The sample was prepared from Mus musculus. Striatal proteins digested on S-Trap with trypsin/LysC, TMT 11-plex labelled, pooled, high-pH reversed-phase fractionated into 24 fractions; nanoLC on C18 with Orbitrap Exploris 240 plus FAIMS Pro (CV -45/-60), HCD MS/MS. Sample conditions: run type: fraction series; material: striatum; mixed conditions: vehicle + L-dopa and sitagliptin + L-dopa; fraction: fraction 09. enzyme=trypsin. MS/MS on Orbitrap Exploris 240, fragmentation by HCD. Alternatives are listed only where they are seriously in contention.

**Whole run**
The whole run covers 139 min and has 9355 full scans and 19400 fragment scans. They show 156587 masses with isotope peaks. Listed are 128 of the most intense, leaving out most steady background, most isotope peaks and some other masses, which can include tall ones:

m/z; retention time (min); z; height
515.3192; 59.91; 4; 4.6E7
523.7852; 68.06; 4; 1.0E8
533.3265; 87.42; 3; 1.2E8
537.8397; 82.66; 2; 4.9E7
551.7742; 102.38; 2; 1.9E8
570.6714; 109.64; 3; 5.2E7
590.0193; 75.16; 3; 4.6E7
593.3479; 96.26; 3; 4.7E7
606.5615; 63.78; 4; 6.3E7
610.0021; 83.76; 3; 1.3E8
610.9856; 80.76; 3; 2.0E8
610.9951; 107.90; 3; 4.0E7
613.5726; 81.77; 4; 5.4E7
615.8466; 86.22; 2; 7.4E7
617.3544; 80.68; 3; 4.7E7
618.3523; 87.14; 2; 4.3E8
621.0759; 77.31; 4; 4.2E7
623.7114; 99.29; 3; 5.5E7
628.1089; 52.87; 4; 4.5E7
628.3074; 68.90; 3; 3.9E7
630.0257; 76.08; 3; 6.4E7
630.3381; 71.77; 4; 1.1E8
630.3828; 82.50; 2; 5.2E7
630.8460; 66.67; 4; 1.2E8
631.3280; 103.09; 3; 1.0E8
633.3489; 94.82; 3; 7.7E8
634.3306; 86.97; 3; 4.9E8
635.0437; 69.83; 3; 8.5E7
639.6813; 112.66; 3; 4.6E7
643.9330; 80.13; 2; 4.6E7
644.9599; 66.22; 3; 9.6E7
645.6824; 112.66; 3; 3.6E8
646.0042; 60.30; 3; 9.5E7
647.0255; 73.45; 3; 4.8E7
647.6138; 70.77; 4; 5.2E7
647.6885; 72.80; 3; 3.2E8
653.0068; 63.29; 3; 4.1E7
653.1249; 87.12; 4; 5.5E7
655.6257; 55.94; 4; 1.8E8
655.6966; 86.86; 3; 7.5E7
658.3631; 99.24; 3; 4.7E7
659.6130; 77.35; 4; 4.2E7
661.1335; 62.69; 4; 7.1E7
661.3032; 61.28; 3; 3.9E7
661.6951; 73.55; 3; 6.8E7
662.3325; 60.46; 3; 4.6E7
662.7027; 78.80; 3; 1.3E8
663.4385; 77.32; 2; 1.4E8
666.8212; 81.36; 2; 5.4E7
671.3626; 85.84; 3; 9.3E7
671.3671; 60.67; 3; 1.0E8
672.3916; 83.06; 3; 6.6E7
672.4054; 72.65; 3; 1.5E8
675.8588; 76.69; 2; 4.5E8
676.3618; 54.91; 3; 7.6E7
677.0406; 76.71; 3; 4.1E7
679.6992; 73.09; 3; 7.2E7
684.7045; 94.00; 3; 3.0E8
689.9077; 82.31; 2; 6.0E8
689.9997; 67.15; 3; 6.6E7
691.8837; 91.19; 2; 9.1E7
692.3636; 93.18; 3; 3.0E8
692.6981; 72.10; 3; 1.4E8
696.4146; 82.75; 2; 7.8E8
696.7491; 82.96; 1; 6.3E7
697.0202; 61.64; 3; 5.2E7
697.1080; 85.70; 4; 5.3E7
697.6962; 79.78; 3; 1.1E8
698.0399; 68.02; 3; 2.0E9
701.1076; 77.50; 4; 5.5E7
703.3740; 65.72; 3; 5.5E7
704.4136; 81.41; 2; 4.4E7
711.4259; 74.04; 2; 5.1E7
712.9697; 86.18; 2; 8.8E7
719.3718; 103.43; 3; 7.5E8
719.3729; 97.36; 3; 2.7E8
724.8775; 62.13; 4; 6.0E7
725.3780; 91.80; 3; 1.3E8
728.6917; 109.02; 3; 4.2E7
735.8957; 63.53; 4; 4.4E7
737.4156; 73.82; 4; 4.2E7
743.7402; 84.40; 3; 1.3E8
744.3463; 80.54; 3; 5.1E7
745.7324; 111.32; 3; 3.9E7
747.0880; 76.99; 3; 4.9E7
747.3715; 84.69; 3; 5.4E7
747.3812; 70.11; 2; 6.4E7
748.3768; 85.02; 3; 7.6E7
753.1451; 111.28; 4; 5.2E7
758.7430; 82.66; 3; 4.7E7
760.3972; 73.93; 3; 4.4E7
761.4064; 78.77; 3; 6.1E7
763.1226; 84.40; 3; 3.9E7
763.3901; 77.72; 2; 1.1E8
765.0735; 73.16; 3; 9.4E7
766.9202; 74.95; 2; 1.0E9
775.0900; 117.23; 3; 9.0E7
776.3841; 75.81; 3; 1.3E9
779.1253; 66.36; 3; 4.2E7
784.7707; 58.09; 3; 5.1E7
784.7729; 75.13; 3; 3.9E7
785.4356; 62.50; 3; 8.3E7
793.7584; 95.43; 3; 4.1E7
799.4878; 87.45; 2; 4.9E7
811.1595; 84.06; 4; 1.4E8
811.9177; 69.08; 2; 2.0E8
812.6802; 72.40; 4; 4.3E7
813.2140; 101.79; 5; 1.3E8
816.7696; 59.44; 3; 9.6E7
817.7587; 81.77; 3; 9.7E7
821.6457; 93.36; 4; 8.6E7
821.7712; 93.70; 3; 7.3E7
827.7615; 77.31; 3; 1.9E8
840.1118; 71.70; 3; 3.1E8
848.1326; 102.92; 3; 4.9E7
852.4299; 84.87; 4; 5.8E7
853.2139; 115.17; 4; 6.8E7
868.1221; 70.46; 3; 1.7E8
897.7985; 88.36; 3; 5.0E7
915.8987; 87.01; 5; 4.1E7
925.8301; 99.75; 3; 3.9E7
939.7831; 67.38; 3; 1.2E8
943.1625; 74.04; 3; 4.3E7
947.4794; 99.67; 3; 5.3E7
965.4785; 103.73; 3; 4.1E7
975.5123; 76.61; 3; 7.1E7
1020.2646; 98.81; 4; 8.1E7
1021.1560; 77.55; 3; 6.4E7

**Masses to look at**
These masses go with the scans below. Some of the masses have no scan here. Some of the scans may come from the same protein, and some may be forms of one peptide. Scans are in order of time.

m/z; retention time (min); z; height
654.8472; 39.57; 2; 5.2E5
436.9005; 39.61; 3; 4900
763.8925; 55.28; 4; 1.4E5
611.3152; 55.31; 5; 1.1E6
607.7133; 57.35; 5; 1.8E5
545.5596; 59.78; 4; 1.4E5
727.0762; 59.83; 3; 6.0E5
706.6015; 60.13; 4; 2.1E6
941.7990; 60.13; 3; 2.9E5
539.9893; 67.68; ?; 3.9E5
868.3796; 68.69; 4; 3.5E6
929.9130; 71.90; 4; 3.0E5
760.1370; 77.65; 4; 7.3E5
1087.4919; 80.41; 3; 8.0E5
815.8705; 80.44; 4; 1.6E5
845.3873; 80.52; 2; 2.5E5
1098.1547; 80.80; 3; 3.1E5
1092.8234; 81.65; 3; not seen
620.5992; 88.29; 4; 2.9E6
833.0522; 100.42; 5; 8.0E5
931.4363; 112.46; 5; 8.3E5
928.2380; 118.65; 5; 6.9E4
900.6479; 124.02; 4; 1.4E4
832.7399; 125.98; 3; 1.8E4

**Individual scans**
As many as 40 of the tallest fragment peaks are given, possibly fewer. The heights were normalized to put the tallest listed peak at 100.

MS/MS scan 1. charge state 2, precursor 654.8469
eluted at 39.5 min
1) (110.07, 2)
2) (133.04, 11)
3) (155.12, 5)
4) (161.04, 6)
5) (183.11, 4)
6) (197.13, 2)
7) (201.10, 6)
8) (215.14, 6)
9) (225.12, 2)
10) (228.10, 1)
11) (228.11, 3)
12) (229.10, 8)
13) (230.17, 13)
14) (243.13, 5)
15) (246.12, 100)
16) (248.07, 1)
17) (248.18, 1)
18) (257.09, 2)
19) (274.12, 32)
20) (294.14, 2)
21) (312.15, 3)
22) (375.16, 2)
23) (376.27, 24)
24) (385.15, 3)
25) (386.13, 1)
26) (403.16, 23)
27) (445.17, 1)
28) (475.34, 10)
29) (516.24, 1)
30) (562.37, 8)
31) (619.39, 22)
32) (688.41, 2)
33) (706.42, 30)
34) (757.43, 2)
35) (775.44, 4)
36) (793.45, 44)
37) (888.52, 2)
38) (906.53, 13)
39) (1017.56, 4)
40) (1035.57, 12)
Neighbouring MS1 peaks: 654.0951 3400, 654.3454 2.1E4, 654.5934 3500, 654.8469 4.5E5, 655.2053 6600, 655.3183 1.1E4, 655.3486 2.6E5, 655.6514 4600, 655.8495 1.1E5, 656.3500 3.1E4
Hits:
1. C(+57.02)IELSSGSVK(+229.16), 0.99
From: Sodium/potassium-transporting ATPase subunit alpha-3 (Atp1a3, Q6PIC6)
Peak labels: a2 (246.12), y6 (793.45), b2 (274.12), y5 (706.42), y1 (376.27), b3 (403.16), y4 (619.39), cleaved tag (230.17), y7 (906.53), y8 (1035.57), a1 (133.04), y2 (475.34), y3 (562.37), int IE-CO (215.14), int IE (243.13), y8-H2O (1017.56), y6-H2O (775.44), b3-H2O (385.15), y5-H2O (688.41), int IE-H2O (225.12), a3 (375.16), y7-H2O (888.52), b4 (516.24)

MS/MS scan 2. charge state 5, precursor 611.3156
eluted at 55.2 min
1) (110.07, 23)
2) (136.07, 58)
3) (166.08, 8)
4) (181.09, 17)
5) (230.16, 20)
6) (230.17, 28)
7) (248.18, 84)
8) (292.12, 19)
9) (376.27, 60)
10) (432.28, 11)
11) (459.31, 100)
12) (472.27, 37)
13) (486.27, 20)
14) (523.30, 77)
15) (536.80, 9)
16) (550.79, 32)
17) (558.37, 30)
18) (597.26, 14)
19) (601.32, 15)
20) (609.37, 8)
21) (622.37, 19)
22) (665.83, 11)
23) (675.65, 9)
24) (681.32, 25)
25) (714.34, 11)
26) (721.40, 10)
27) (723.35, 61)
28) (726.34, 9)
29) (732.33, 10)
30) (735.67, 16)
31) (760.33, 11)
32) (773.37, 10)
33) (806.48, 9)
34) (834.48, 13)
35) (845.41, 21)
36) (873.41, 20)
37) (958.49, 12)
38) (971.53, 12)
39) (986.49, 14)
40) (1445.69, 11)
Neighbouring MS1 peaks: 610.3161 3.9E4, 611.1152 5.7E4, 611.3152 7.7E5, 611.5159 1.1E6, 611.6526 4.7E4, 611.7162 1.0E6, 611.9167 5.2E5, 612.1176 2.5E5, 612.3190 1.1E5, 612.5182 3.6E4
Hits:
1. (+229.16)-YQLSIHETEDPNDNRYLLVM(+15.99)K(+229.16), 0.99
From: Sodium/potassium-transporting ATPase subunit alpha-3 (Atp1a3, Q6PIC6)
Peak labels: y2-CH4SO (459.31), y2 (523.30), b10^2 (723.35), y1 (376.27), immonium Y (136.07), b7^2 (550.79), y3-CH4SO (558.37), cleaved tag (230.17), b15^3 (681.32), immonium H (110.07), b6^2 (486.27), y3 (622.37), b16^3 (735.67), b8^2 (601.32), int PNDNR (597.26), b5 (834.48), b6 (971.53), b9^2 (665.83), b10-H2O^2 (714.34), b10 (1445.69), int PNDNRY (760.33), b17^3 (773.37), b4 (721.40), a5 (806.48)

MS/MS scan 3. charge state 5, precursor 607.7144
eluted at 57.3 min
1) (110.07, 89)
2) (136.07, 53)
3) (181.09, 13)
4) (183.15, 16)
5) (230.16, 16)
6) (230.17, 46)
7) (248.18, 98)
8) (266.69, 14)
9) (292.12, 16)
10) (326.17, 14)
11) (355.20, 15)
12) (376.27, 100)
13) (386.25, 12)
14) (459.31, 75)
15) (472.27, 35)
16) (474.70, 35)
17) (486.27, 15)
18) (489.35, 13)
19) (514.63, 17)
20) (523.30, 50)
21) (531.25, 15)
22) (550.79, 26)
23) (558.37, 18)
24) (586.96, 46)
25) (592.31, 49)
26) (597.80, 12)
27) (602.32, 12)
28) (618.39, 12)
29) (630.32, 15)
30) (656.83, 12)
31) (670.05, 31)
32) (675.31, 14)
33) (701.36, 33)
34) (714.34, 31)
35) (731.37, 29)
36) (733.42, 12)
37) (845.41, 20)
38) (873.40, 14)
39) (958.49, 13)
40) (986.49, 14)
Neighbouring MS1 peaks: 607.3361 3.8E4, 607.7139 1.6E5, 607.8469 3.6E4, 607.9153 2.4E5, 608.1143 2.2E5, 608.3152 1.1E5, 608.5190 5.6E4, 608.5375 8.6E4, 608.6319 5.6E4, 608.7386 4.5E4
Hits:
1. (+229.16)-YQLSIHET(-18.01)EDPNDNRYLLVM(+15.99)K(+229.16), 0.35
From: Sodium/potassium-transporting ATPase subunit alpha-3 (Atp1a3, Q6PIC6), if the peptide is right
Peak labels: y1 (376.27), immonium H (110.07), y2-CH4SO (459.31), immonium Y (136.07), y2 (523.30), b8^2 (592.31), cleaved tag (230.17), b10^2 (714.34), b7^2 (550.79), y3-CH4SO (558.37), b6^2 (486.27), b15^3 (675.31), b9^2 (656.83)

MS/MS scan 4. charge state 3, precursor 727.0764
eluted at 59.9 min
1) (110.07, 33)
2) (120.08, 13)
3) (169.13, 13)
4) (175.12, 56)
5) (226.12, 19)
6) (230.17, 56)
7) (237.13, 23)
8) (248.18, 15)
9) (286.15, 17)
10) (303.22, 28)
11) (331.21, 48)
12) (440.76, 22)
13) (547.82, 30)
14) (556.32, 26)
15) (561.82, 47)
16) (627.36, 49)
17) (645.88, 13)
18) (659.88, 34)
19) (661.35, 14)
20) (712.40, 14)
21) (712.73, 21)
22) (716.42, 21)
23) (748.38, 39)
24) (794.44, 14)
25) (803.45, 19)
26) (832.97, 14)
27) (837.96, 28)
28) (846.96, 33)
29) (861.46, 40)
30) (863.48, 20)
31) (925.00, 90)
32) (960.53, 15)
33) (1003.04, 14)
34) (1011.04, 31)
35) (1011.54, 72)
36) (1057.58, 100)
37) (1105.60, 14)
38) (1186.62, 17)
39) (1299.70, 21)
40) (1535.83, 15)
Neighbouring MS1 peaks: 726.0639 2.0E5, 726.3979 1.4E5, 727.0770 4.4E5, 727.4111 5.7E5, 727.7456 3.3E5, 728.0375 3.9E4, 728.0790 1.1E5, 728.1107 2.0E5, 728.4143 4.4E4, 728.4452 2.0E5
Hits:
1. (+229.16)-TPQAPRLEPVLSSSLAQR, 0.99
From: Ribosomal protein S6 kinase alpha-2 (Rps6ka2, Q9WUT3)
Peak labels: y10 (1057.58), y17^2 (925.00), y1 (175.12), cleaved tag (230.17), b4 (627.36), b1 (331.21), b8^2 (561.82), y8 (861.46), y7 (748.38), b10^2 (659.88), b14^2 (846.96), a1 (303.22), b14-H2O^2 (837.96), b3 (556.32), b6^2 (440.76), b11^2 (716.42), y12 (1299.70), b6-NH3 (863.48), b13^2 (803.45), int PQ (226.12), y11 (1186.62), y2-NH3 (286.15), y9 (960.53), y14-NH3 (1535.83), y6 (661.35), b8-NH3 (1105.60), b13-H2O^2 (794.44)

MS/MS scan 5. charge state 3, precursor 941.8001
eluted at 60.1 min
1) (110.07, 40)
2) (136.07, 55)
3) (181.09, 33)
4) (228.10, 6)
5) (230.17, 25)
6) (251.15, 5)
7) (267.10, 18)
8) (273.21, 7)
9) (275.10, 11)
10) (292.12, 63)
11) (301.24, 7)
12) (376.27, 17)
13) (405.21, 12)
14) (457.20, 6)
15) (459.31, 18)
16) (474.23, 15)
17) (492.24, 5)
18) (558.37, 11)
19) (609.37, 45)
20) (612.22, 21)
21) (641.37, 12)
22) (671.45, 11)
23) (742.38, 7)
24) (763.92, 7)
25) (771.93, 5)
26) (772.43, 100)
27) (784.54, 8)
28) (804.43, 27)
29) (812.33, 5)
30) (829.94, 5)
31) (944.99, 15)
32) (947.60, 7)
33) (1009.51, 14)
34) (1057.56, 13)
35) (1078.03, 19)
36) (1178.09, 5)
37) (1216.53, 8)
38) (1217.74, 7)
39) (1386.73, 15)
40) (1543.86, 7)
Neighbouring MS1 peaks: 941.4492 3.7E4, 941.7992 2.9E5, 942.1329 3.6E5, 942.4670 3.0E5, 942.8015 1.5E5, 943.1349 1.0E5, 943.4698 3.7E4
Relative to scan 2, this peptide measures about 229.16 Da lighter. Recurring here: that scan's y1. Moved by the same mass: that scan's b4 to 492.24, b6 to 742.38, b10 to 1216.53.
Hits:
1. YQLSIHETEDPNDNRYLLVM(+15.99)K(+229.16), 0.90
From: Sodium/potassium-transporting ATPase subunit alpha-3 (Atp1a3, Q6PIC6)
Peak labels: y11-CH4SO^2 (772.43), b2 (292.12), immonium Y (136.07), y8-CH4SO^2 (609.37), immonium H (110.07), y11^2 (804.43), cleaved tag (230.17), y2-CH4SO (459.31), y1 (376.27), b4-H2O (474.23), b3 (405.21), y8^2 (641.37), y3-CH4SO (558.37), y4-CH4SO (671.45), b2-NH3 (275.10), y5-CH4SO (784.54), b10 (1216.53), y11-CH4SO (1543.86), b6 (742.38), y6-CH4SO (947.60), y8-CH4SO (1217.74), b4 (492.24)

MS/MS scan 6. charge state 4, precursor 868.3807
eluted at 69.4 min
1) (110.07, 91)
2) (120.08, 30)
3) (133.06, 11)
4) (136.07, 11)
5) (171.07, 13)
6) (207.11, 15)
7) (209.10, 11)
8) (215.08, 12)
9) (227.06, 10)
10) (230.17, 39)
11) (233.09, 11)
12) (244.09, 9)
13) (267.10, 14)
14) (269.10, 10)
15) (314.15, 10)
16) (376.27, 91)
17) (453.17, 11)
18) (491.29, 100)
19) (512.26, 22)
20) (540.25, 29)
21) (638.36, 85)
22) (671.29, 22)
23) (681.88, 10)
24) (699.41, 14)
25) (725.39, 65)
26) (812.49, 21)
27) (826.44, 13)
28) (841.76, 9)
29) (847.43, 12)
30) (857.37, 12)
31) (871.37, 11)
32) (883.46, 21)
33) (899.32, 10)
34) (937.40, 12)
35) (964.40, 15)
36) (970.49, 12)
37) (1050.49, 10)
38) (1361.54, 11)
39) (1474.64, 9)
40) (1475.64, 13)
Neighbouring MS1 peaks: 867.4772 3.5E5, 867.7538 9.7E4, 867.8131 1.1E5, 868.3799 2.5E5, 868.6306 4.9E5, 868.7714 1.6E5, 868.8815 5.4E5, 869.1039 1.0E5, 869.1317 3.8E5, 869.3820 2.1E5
Hits:
1. MTVAHMWFDNQIHEADTTEDQSGTSFDK(+229.16), 0.90
From: Sodium/potassium-transporting ATPase subunit alpha-3 (Atp1a3, Q6PIC6)
Peak labels: y2 (491.29), immonium H (110.07), y1 (376.27), y3 (638.36), y4 (725.39), cleaved tag (230.17), immonium F (120.08), b5 (540.25), a5 (512.26), b6 (671.29), y6 (883.46), int HE (267.10), y5 (826.44), b12 M+1 (1475.64), y7 (970.49), b7 (857.37), b2-H2O (215.08), int AH (209.10), int HEAD (453.17), b2 (233.09), b11 (1361.54), int HM (269.10), b3-H2O (314.15), b12 (1474.64), int DQ (244.09)

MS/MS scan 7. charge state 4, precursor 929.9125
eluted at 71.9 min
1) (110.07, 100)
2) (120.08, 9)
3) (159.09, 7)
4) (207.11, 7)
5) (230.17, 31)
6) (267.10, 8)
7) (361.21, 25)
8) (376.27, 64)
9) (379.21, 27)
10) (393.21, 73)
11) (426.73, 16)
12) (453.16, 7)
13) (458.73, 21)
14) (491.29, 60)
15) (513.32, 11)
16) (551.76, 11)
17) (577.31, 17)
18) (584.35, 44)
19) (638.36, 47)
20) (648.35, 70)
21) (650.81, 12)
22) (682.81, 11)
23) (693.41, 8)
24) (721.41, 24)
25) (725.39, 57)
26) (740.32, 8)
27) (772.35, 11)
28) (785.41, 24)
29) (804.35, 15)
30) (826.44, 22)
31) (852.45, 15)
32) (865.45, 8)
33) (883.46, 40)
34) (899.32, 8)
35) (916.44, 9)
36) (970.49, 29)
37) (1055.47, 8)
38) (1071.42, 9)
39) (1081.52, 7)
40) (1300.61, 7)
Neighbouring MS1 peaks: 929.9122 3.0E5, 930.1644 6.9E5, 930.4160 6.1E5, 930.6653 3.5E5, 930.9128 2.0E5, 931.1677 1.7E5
Compared with scan 6, the neutral mass is about 246.13 Da heavier. The peaks in common include that scan's y1, y2, y3, y4, y5, y6 and y7.
Hits:
1. (+229.16)-M(+15.99)TVAHMWFDN(+0.98)QIHEADTTEDQSGTSFDK(+229.16), 0.95
From: Sodium/potassium-transporting ATPase subunit alpha-3 (Atp1a3, Q6PIC6)
Peak labels: immonium H (110.07), b5^2 (393.21), b4 (648.35), y1 (376.27), y2 (491.29), y4 (725.39), y3 (638.36), b4-CH4SO (584.35), y6 (883.46), cleaved tag (230.17), y7 (970.49), b5 (785.41), b5-CH4SO (721.41), y5 (826.44), b6^2 (458.73), b3 (577.31), b11^2 (804.35), b6-CH4SO (852.45), b3-CH4SO (513.32), b9^2 (682.81), b7^2 (551.76), immonium F (120.08), b6 (916.44), y17^2 (1055.47), y6-H2O (865.45), int HE (267.10), b10^2 (740.32), int HEAD (453.16), b9-CH4SO (1300.61), immonium W (159.09), y8-NH3 (1081.52)

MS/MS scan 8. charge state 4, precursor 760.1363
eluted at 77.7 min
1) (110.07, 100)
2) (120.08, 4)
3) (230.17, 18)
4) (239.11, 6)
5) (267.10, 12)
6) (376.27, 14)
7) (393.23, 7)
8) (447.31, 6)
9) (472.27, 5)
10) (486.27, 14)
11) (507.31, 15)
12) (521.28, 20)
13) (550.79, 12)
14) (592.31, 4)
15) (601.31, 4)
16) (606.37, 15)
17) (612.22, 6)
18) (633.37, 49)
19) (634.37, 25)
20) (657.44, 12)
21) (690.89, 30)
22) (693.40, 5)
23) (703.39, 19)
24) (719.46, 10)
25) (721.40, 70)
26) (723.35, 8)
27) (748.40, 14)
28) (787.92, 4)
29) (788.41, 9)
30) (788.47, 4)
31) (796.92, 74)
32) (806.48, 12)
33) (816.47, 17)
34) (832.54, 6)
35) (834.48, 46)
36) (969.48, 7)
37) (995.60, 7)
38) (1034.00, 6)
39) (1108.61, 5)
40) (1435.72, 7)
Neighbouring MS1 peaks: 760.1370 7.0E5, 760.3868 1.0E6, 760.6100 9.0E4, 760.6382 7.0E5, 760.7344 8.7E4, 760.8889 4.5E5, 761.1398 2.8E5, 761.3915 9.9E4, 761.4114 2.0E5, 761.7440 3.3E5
Compared with scan 2, the neutral mass is about 15.03 Da lighter. Shared peaks include that scan's b4, b5, b6^2, b7^2, b8^2, b10^2 and y1.
Hits:
1. (+229.16)-YQLSIHETEDPN(+0.98)DNRYLLVMK(+229.16), 0.99
From: Sodium/potassium-transporting ATPase subunit alpha-3 (Atp1a3, Q6PIC6)
Peak labels: immonium H (110.07), y11^2 (796.92), b4 (721.40), y8^2 (633.37), b5 (834.48), y9^2 (690.89), b3 (634.37), b2 (521.28), b4-H2O (703.39), cleaved tag (230.17), b5-H2O (816.47), y3 (606.37), y2 (507.31), b6^2 (486.27), y1 (376.27), y10^2 (748.40), b7^2 (550.79), a5 (806.48), int HE (267.10), y4 (719.46), y11-NH3^2 (788.41), b10^2 (723.35), b1 (393.23), y14^2 (969.48), y6 (995.60), y5 (832.54), y15^2 (1034.00), int HE-CO (239.11), a4 (693.40), y11-H2O^2 (787.92), b8-H2O^2 (592.31), b8^2 (601.31)

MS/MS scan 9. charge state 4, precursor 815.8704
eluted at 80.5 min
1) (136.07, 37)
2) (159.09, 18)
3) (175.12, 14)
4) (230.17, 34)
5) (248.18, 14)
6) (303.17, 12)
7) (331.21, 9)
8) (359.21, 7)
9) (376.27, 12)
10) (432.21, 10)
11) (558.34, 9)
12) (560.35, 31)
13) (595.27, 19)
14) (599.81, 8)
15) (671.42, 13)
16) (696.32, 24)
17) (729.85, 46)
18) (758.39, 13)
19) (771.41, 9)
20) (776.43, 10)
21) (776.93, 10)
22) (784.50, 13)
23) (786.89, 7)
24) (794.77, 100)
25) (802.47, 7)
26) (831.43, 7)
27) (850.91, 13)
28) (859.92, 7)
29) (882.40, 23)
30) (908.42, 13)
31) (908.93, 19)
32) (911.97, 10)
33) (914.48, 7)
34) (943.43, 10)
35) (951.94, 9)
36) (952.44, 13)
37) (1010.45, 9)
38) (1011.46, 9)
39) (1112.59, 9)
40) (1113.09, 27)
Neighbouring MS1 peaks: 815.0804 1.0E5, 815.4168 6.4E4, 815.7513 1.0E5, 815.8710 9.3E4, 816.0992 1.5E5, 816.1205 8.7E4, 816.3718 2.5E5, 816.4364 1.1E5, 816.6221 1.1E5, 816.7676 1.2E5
Hits:
1. (+229.16)-LNWDDRTVNDLEDSYGQQWTYEQR, 0.90
From: Sodium/potassium-transporting ATPase subunit alpha-3 (Atp1a3, Q6PIC6)
Peak labels: b10^2 (729.85), immonium Y (136.07), cleaved tag (230.17), y5 (696.32), y6 (882.40), b13^2 M+1 (908.93), y4 (595.27), immonium W (159.09), y1 (175.12), b13^2 (908.42), b4 (758.39), b12^2 (850.91), b14^2 M+1 (952.44), y2 (303.17), b14-NH3^2 (943.43), y3 (432.21), y7 M+1 (1011.46), y7 (1010.45), b14^2 (951.94)

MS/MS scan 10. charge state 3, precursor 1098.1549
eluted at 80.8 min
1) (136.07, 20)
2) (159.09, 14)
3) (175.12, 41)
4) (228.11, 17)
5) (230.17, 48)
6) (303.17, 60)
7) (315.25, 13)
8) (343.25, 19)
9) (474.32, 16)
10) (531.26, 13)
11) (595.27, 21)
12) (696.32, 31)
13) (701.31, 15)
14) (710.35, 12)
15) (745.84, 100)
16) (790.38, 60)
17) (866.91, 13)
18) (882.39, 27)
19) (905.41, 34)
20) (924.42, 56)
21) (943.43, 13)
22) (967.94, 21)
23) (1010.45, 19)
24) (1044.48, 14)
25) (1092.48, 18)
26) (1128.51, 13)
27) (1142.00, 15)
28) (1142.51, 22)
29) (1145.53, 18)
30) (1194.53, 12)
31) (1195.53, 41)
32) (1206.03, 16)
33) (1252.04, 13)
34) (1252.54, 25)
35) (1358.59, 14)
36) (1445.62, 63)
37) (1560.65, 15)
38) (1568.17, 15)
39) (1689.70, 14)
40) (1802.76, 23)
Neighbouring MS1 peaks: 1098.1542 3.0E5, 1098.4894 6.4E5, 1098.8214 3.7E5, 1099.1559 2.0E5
Compared with scan 9, this peptide measures about 31.99 Da heavier. Shared peaks include that scan's y1, y2, y4, y5, y6 and y7. Shifted by that mass, divided by the ion's charge: scan 9's b4 to 790.38, b10^2 to 745.84, b12^2 to 866.91, b13^2 to 924.42, b14^2 to 967.94.
Hits:
1. (+229.16)-LNW(+31.99)DDRTVNDLEDSYGQQWTYEQR, 0.85
From: Sodium/potassium-transporting ATPase subunit alpha-3 (Atp1a3, Q6PIC6)
Peak labels: b10^2 (745.84), y11 (1445.62), b4 (790.38), y2 (303.17), b13^2 (924.42), cleaved tag (230.17), y1 (175.12), y9 (1195.53), b5 (905.41), y5 (696.32), y6 (882.39), y20^2 M+1 (1252.54), y14 (1802.76), b17^2 M+1 (1142.51), b14^2 (967.94), y4 (595.27), immonium Y (136.07), b1 (343.25), y7 (1010.45), precursor-NH3^3 (1092.48), b7-NH3 (1145.53), b18^2 (1206.03), y12 (1560.65), b17^2 (1142.00), y10 (1358.59), b6-NH3 (1044.48), immonium W (159.09), y13 (1689.70), b12^2 (866.91), b6^2 (531.26), a1 (315.25), y20^2 (1252.04), y19^2 (1194.53)

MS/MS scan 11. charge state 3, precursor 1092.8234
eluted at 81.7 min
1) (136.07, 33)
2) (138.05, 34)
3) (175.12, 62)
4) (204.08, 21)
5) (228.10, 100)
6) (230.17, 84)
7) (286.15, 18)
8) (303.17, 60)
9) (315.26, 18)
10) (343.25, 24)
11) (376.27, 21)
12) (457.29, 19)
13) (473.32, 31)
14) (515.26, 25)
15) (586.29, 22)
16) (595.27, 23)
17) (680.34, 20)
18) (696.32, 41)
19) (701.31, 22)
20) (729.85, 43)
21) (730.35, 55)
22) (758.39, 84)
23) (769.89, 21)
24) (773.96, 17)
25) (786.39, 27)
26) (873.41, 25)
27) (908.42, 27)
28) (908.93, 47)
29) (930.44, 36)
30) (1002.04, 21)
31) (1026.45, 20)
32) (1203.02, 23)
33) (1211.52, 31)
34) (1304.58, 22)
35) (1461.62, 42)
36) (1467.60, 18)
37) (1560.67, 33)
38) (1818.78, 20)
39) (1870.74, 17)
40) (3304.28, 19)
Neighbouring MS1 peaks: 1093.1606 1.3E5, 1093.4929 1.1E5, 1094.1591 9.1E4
Relative to scan 9, the neutral mass is about 16.00 Da heavier. Recurring here: that scan's b4, b10^2, b13^2, y1, y2, y4 and y5. Shifted by that mass: that scan's y7 to 1026.45.
Hits:
1. (+229.16)-LNWDDRTVNDLEDSYGQQW(+15.99)TYEQR, 0.75
From: Sodium/potassium-transporting ATPase subunit alpha-3 (Atp1a3, Q6PIC6), if the peptide is right
Peak labels: b4 (758.39), cleaved tag (230.17), y1 (175.12), y2 (303.17), b10^2 M+1 (730.35), b13^2 M+1 (908.93), b10^2 (729.85), y11 (1461.62), y5 (696.32), immonium Y (136.07), y9 (1211.52), b13^2 (908.42), b11^2 (786.39), b5 (873.41), b6^2 (515.26), b1 (343.25), y4 (595.27), y14 (1818.78), y7 (1026.45), b2 (457.29), y2-NH3 (286.15), y23^2 (1467.60), a1 (315.26)

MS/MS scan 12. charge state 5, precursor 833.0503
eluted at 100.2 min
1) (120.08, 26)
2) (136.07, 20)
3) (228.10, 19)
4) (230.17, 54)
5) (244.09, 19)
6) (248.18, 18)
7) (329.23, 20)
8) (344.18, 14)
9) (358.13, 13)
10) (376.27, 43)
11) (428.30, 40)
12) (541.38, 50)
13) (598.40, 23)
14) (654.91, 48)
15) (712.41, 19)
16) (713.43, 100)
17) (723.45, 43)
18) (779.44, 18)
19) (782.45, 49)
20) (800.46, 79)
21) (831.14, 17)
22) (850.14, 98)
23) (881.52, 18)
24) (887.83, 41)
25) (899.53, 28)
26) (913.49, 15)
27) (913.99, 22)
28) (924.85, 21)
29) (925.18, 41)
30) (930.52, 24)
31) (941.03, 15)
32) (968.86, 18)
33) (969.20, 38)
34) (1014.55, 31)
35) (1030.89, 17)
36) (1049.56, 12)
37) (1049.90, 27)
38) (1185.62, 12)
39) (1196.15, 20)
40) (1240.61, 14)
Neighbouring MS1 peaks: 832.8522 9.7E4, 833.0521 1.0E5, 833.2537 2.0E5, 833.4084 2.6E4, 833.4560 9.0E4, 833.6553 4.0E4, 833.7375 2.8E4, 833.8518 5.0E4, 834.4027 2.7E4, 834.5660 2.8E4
Hits:
1. (+229.16)-VVLGDSVDGGGADQLGGVAEVRGTQLGDK(+229.16)LDSFIK(+229.16) at M+1, 0.90
From: Guided entry of tail-anchored proteins factor CAMLG (Camlg, P49070)
Peak labels: b5 (713.43), y20^3 (850.14), b6 (800.46), cleaved tag (230.17), b3 (541.38), b6-H2O (782.45), y7^2 (654.91), y1 (376.27), y4 (723.45), y21^3 (887.83), b2 (428.30), y23^3 M+1 (969.20), b8 (1014.55), b7 (899.53), y27^3 M+1 (1049.90), immonium F (120.08), y22^3 (930.52), b4 (598.40), b1 (329.23), y15^3 (712.41), int DQ (244.09), y23^3 (968.86), b7-H2O (881.52), y19^3 (831.14), y27^3 (1049.56), b11 (1185.62)

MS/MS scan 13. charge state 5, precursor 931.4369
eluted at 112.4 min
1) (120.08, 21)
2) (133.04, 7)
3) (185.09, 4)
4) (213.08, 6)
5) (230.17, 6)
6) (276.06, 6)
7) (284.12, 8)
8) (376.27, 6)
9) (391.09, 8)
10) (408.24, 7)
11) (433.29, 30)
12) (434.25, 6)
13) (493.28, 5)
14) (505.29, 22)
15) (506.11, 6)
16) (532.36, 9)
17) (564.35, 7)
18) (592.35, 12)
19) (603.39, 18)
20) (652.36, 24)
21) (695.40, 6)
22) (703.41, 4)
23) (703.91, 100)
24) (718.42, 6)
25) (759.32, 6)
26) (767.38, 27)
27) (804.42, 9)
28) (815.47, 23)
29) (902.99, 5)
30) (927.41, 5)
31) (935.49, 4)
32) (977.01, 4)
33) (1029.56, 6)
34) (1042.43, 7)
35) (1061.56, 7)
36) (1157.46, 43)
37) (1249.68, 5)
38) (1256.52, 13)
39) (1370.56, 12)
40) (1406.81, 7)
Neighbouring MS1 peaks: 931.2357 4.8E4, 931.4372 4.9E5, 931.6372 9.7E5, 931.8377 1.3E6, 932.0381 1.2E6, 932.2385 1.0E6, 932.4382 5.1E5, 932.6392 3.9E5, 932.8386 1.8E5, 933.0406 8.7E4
Hits:
1. (+229.16)-GFAFDC(+57.02)DDVNFTTDNLC(+57.02)FVGLM(+15.99)SM(+15.99)IDPPRAAVPDAVGK(+229.16), 0.90
From: Sodium/potassium-transporting ATPase subunit alpha-3 (Atp1a3, Q6PIC6)
Peak labels: y12^2 (703.91), b8 (1157.46), y2 (433.29), b5 (767.38), b4 (652.36), y6 (815.47), b3 (505.29), immonium F (120.08), y4 (603.39), b9 (1256.52), int PPRAAV (592.35), b10 (1370.56), y3 (532.36), int DC(+57.02)D (391.09), int PDA (284.12), immonium C(cam) (133.04), b7 (1042.43), y6^2 (408.24), y12 (1406.81), int DP (213.08), y12-NH3^2 (695.40), cleaved tag (230.17), y5 (718.42), b2 (434.25), y1 (376.27), int DC(+57.02)DD (506.11), int DC(+57.02) (276.06), b6 (927.41), int PPRAA (493.28), int DP-CO (185.09)

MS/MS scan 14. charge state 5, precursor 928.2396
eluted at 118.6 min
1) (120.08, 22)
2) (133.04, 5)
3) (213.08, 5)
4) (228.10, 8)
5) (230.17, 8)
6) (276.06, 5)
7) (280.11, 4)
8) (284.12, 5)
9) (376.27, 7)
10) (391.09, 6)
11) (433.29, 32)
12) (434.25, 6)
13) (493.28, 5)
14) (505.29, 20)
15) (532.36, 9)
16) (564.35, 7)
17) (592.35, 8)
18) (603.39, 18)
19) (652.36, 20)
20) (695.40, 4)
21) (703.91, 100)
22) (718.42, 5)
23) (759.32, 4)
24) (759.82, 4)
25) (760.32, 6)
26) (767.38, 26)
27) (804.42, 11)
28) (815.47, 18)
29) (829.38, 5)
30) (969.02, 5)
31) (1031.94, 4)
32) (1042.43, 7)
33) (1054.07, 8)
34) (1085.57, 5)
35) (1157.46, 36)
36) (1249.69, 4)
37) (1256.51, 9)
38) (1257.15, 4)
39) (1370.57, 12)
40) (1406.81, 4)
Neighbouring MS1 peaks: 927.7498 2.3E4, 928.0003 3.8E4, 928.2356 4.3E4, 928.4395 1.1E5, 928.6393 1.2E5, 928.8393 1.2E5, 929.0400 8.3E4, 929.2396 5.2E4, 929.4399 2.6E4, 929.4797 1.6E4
Hits:
1. (+229.16)-GFAFDC(+57.02)DDVNFTTDNLC(+57.02)FVGLMSM(+15.99)IDPPRAAVPDAVGK(+229.16), 0.45
2. (+229.16)-GFAFDC(+57.02)DDVNFTTDNLC(+57.02)FVGLM(+15.99)SMIDPPRAAVPDAVGK(+229.16), 0.45
The peaks do not settle the modification site.
From: Sodium/potassium-transporting ATPase subunit alpha-3 (Atp1a3, Q6PIC6)
Peak labels for the first candidate: y12^2 (703.91), b8 (1157.46), y2 (433.29), b5 (767.38), immonium F (120.08), b4 (652.36), b3 (505.29), y6 (815.47), y4 (603.39), b10 (1370.57), y3 (532.36), int PPRAAV (592.35), cleaved tag (230.17), b7 (1042.43), y1 (376.27), int DC(+57.02)D (391.09), b2 (434.25), int DP (213.08), int PPRAA (493.28), int PDA (284.12), y19^2 (1085.57), y5 (718.42), int DC(+57.02) (276.06), immonium C(cam) (133.04), y12-NH3^2 (695.40), y12 (1406.81)

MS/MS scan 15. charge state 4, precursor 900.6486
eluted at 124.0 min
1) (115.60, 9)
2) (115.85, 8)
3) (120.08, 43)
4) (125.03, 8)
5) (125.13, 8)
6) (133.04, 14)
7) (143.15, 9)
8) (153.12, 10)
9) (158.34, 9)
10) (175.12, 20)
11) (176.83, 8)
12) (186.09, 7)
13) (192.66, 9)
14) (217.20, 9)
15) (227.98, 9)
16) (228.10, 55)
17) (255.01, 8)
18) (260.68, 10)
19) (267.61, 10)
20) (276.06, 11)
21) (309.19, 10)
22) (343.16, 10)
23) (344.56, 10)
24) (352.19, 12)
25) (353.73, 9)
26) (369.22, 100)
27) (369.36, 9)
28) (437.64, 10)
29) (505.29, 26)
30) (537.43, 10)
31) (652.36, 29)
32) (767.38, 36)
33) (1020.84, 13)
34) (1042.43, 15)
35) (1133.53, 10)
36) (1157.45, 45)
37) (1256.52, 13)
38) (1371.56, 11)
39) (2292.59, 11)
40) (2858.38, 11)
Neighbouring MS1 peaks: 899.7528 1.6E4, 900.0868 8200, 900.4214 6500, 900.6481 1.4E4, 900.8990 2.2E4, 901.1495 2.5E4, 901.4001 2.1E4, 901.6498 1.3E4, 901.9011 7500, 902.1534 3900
Hits:
1. (+229.16)-GFAFDC(+57.02)DDVNFTTDNLC(+57.02)FVGLM(+15.99)SMIDPPR, 0.35
2. (+229.16)-GFAFDC(+57.02)DDVNFTTDNLC(+57.02)FVGLMSM(+15.99)IDPPR, 0.25
The peaks do not settle the modification site.
From: Sodium/potassium-transporting ATPase subunit alpha-3 (Atp1a3, Q6PIC6), if the peptide is right
Peak labels for the first candidate: y3 (369.22), b8 (1157.45), immonium F (120.08), b5 (767.38), b4 (652.36), b3 (505.29), y1 (175.12), b7 (1042.43), immonium C(cam) (133.04), b9 (1256.52), y3-NH3 (352.19), int DC(+57.02) (276.06), int DNL (343.16)

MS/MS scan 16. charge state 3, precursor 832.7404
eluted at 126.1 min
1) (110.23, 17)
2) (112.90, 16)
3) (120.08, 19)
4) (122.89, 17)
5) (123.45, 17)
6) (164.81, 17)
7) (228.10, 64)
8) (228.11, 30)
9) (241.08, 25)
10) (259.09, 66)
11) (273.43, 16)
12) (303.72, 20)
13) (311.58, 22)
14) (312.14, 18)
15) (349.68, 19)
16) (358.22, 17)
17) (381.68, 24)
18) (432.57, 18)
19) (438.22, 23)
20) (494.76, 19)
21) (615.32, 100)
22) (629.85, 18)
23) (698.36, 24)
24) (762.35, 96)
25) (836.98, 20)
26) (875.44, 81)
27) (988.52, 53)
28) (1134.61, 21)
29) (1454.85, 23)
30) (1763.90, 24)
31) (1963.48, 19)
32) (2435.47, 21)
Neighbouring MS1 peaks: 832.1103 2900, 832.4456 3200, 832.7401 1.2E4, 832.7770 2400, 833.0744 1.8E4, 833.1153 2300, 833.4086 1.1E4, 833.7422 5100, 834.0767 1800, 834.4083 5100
Hits:
1. (+229.16)-QAADM(+15.99)ILLDDNFASIVTGVEE, 0.60
From: Sodium/potassium-transporting ATPase subunit alpha-3 (Atp1a3, Q6PIC6) (or a close relative), if the peptide is right
Peak labels: b4 (615.32), b5 (762.35), b6 (875.44), y2-H2O (259.09), b7 (988.52), immonium F (120.08)

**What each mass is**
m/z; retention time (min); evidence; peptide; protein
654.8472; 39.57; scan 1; C(+57.02)IELSSGSVK(+229.16); Atp1a3
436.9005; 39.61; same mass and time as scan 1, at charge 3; C(+57.02)IELSSGSVK(+229.16); Atp1a3
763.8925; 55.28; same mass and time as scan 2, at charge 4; (+229.16)-YQLSIHETEDPNDNRYLLVM(+15.99)K(+229.16); Atp1a3
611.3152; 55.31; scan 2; (+229.16)-YQLSIHETEDPNDNRYLLVM(+15.99)K(+229.16); Atp1a3
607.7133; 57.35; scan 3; (+229.16)-YQLSIHET(-18.01)EDPNDNRYLLVM(+15.99)K(+229.16) (only a guess); Atp1a3, if the peptide is right
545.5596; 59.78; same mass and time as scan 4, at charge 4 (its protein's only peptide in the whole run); (+229.16)-TPQAPRLEPVLSSSLAQR; Rps6ka2 (rests on one peptide)
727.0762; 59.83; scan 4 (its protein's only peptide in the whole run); (+229.16)-TPQAPRLEPVLSSSLAQR; Rps6ka2 (rests on one peptide)
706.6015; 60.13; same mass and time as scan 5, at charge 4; YQLSIHETEDPNDNRYLLVM(+15.99)K(+229.16); Atp1a3
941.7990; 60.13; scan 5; YQLSIHETEDPNDNRYLLVM(+15.99)K(+229.16); Atp1a3
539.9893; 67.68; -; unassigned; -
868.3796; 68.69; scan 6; MTVAHMWFDNQIHEADTTEDQSGTSFDK(+229.16); Atp1a3
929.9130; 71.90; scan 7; (+229.16)-M(+15.99)TVAHMWFDN(+0.98)QIHEADTTEDQSGTSFDK(+229.16); Atp1a3
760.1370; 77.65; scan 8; (+229.16)-YQLSIHETEDPN(+0.98)DNRYLLVMK(+229.16); Atp1a3
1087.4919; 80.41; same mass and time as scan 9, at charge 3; (+229.16)-LNWDDRTVNDLEDSYGQQWTYEQR; Atp1a3
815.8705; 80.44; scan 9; (+229.16)-LNWDDRTVNDLEDSYGQQWTYEQR; Atp1a3
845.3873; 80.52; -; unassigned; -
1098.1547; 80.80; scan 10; (+229.16)-LNW(+31.99)DDRTVNDLEDSYGQQWTYEQR; Atp1a3
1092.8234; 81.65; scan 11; (+229.16)-LNWDDRTVNDLEDSYGQQW(+15.99)TYEQR (uncertain); Atp1a3, if the peptide is right
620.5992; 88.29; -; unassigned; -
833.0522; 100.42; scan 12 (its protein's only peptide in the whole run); (+229.16)-VVLGDSVDGGGADQLGGVAEVRGTQLGDK(+229.16)LDSFIK(+229.16) at M+1; Camlg (rests on one peptide)
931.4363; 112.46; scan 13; (+229.16)-GFAFDC(+57.02)DDVNFTTDNLC(+57.02)FVGLM(+15.99)SM(+15.99)IDPPRAAVPDAVGK(+229.16); Atp1a3
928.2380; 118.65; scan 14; (+229.16)-GFAFDC(+57.02)DDVNFTTDNLC(+57.02)FVGLMSM(+15.99)IDPPRAAVPDAVGK(+229.16) (site uncertain); Atp1a3
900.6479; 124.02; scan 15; (+229.16)-GFAFDC(+57.02)DDVNFTTDNLC(+57.02)FVGLM(+15.99)SMIDPPR (only a guess); Atp1a3, if the peptide is right
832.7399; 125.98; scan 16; (+229.16)-QAADM(+15.99)ILLDDNFASIVTGVEE (uncertain); Atp1a3 (or a close relative), if the peptide is right

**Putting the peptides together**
- Scans 1, 2, 5, 6, 7, 8, 9, 10, 13 and 14: 5 peptides of Sodium/potassium-transporting ATPase subunit alpha-3 (Atp1a3, Q6PIC6). These scans cover residues 376-403, 449-458, 478-498, 558-595 and 878-901 of its 1013 residues. Scans 3, 11, 15 and 16 may belong here too.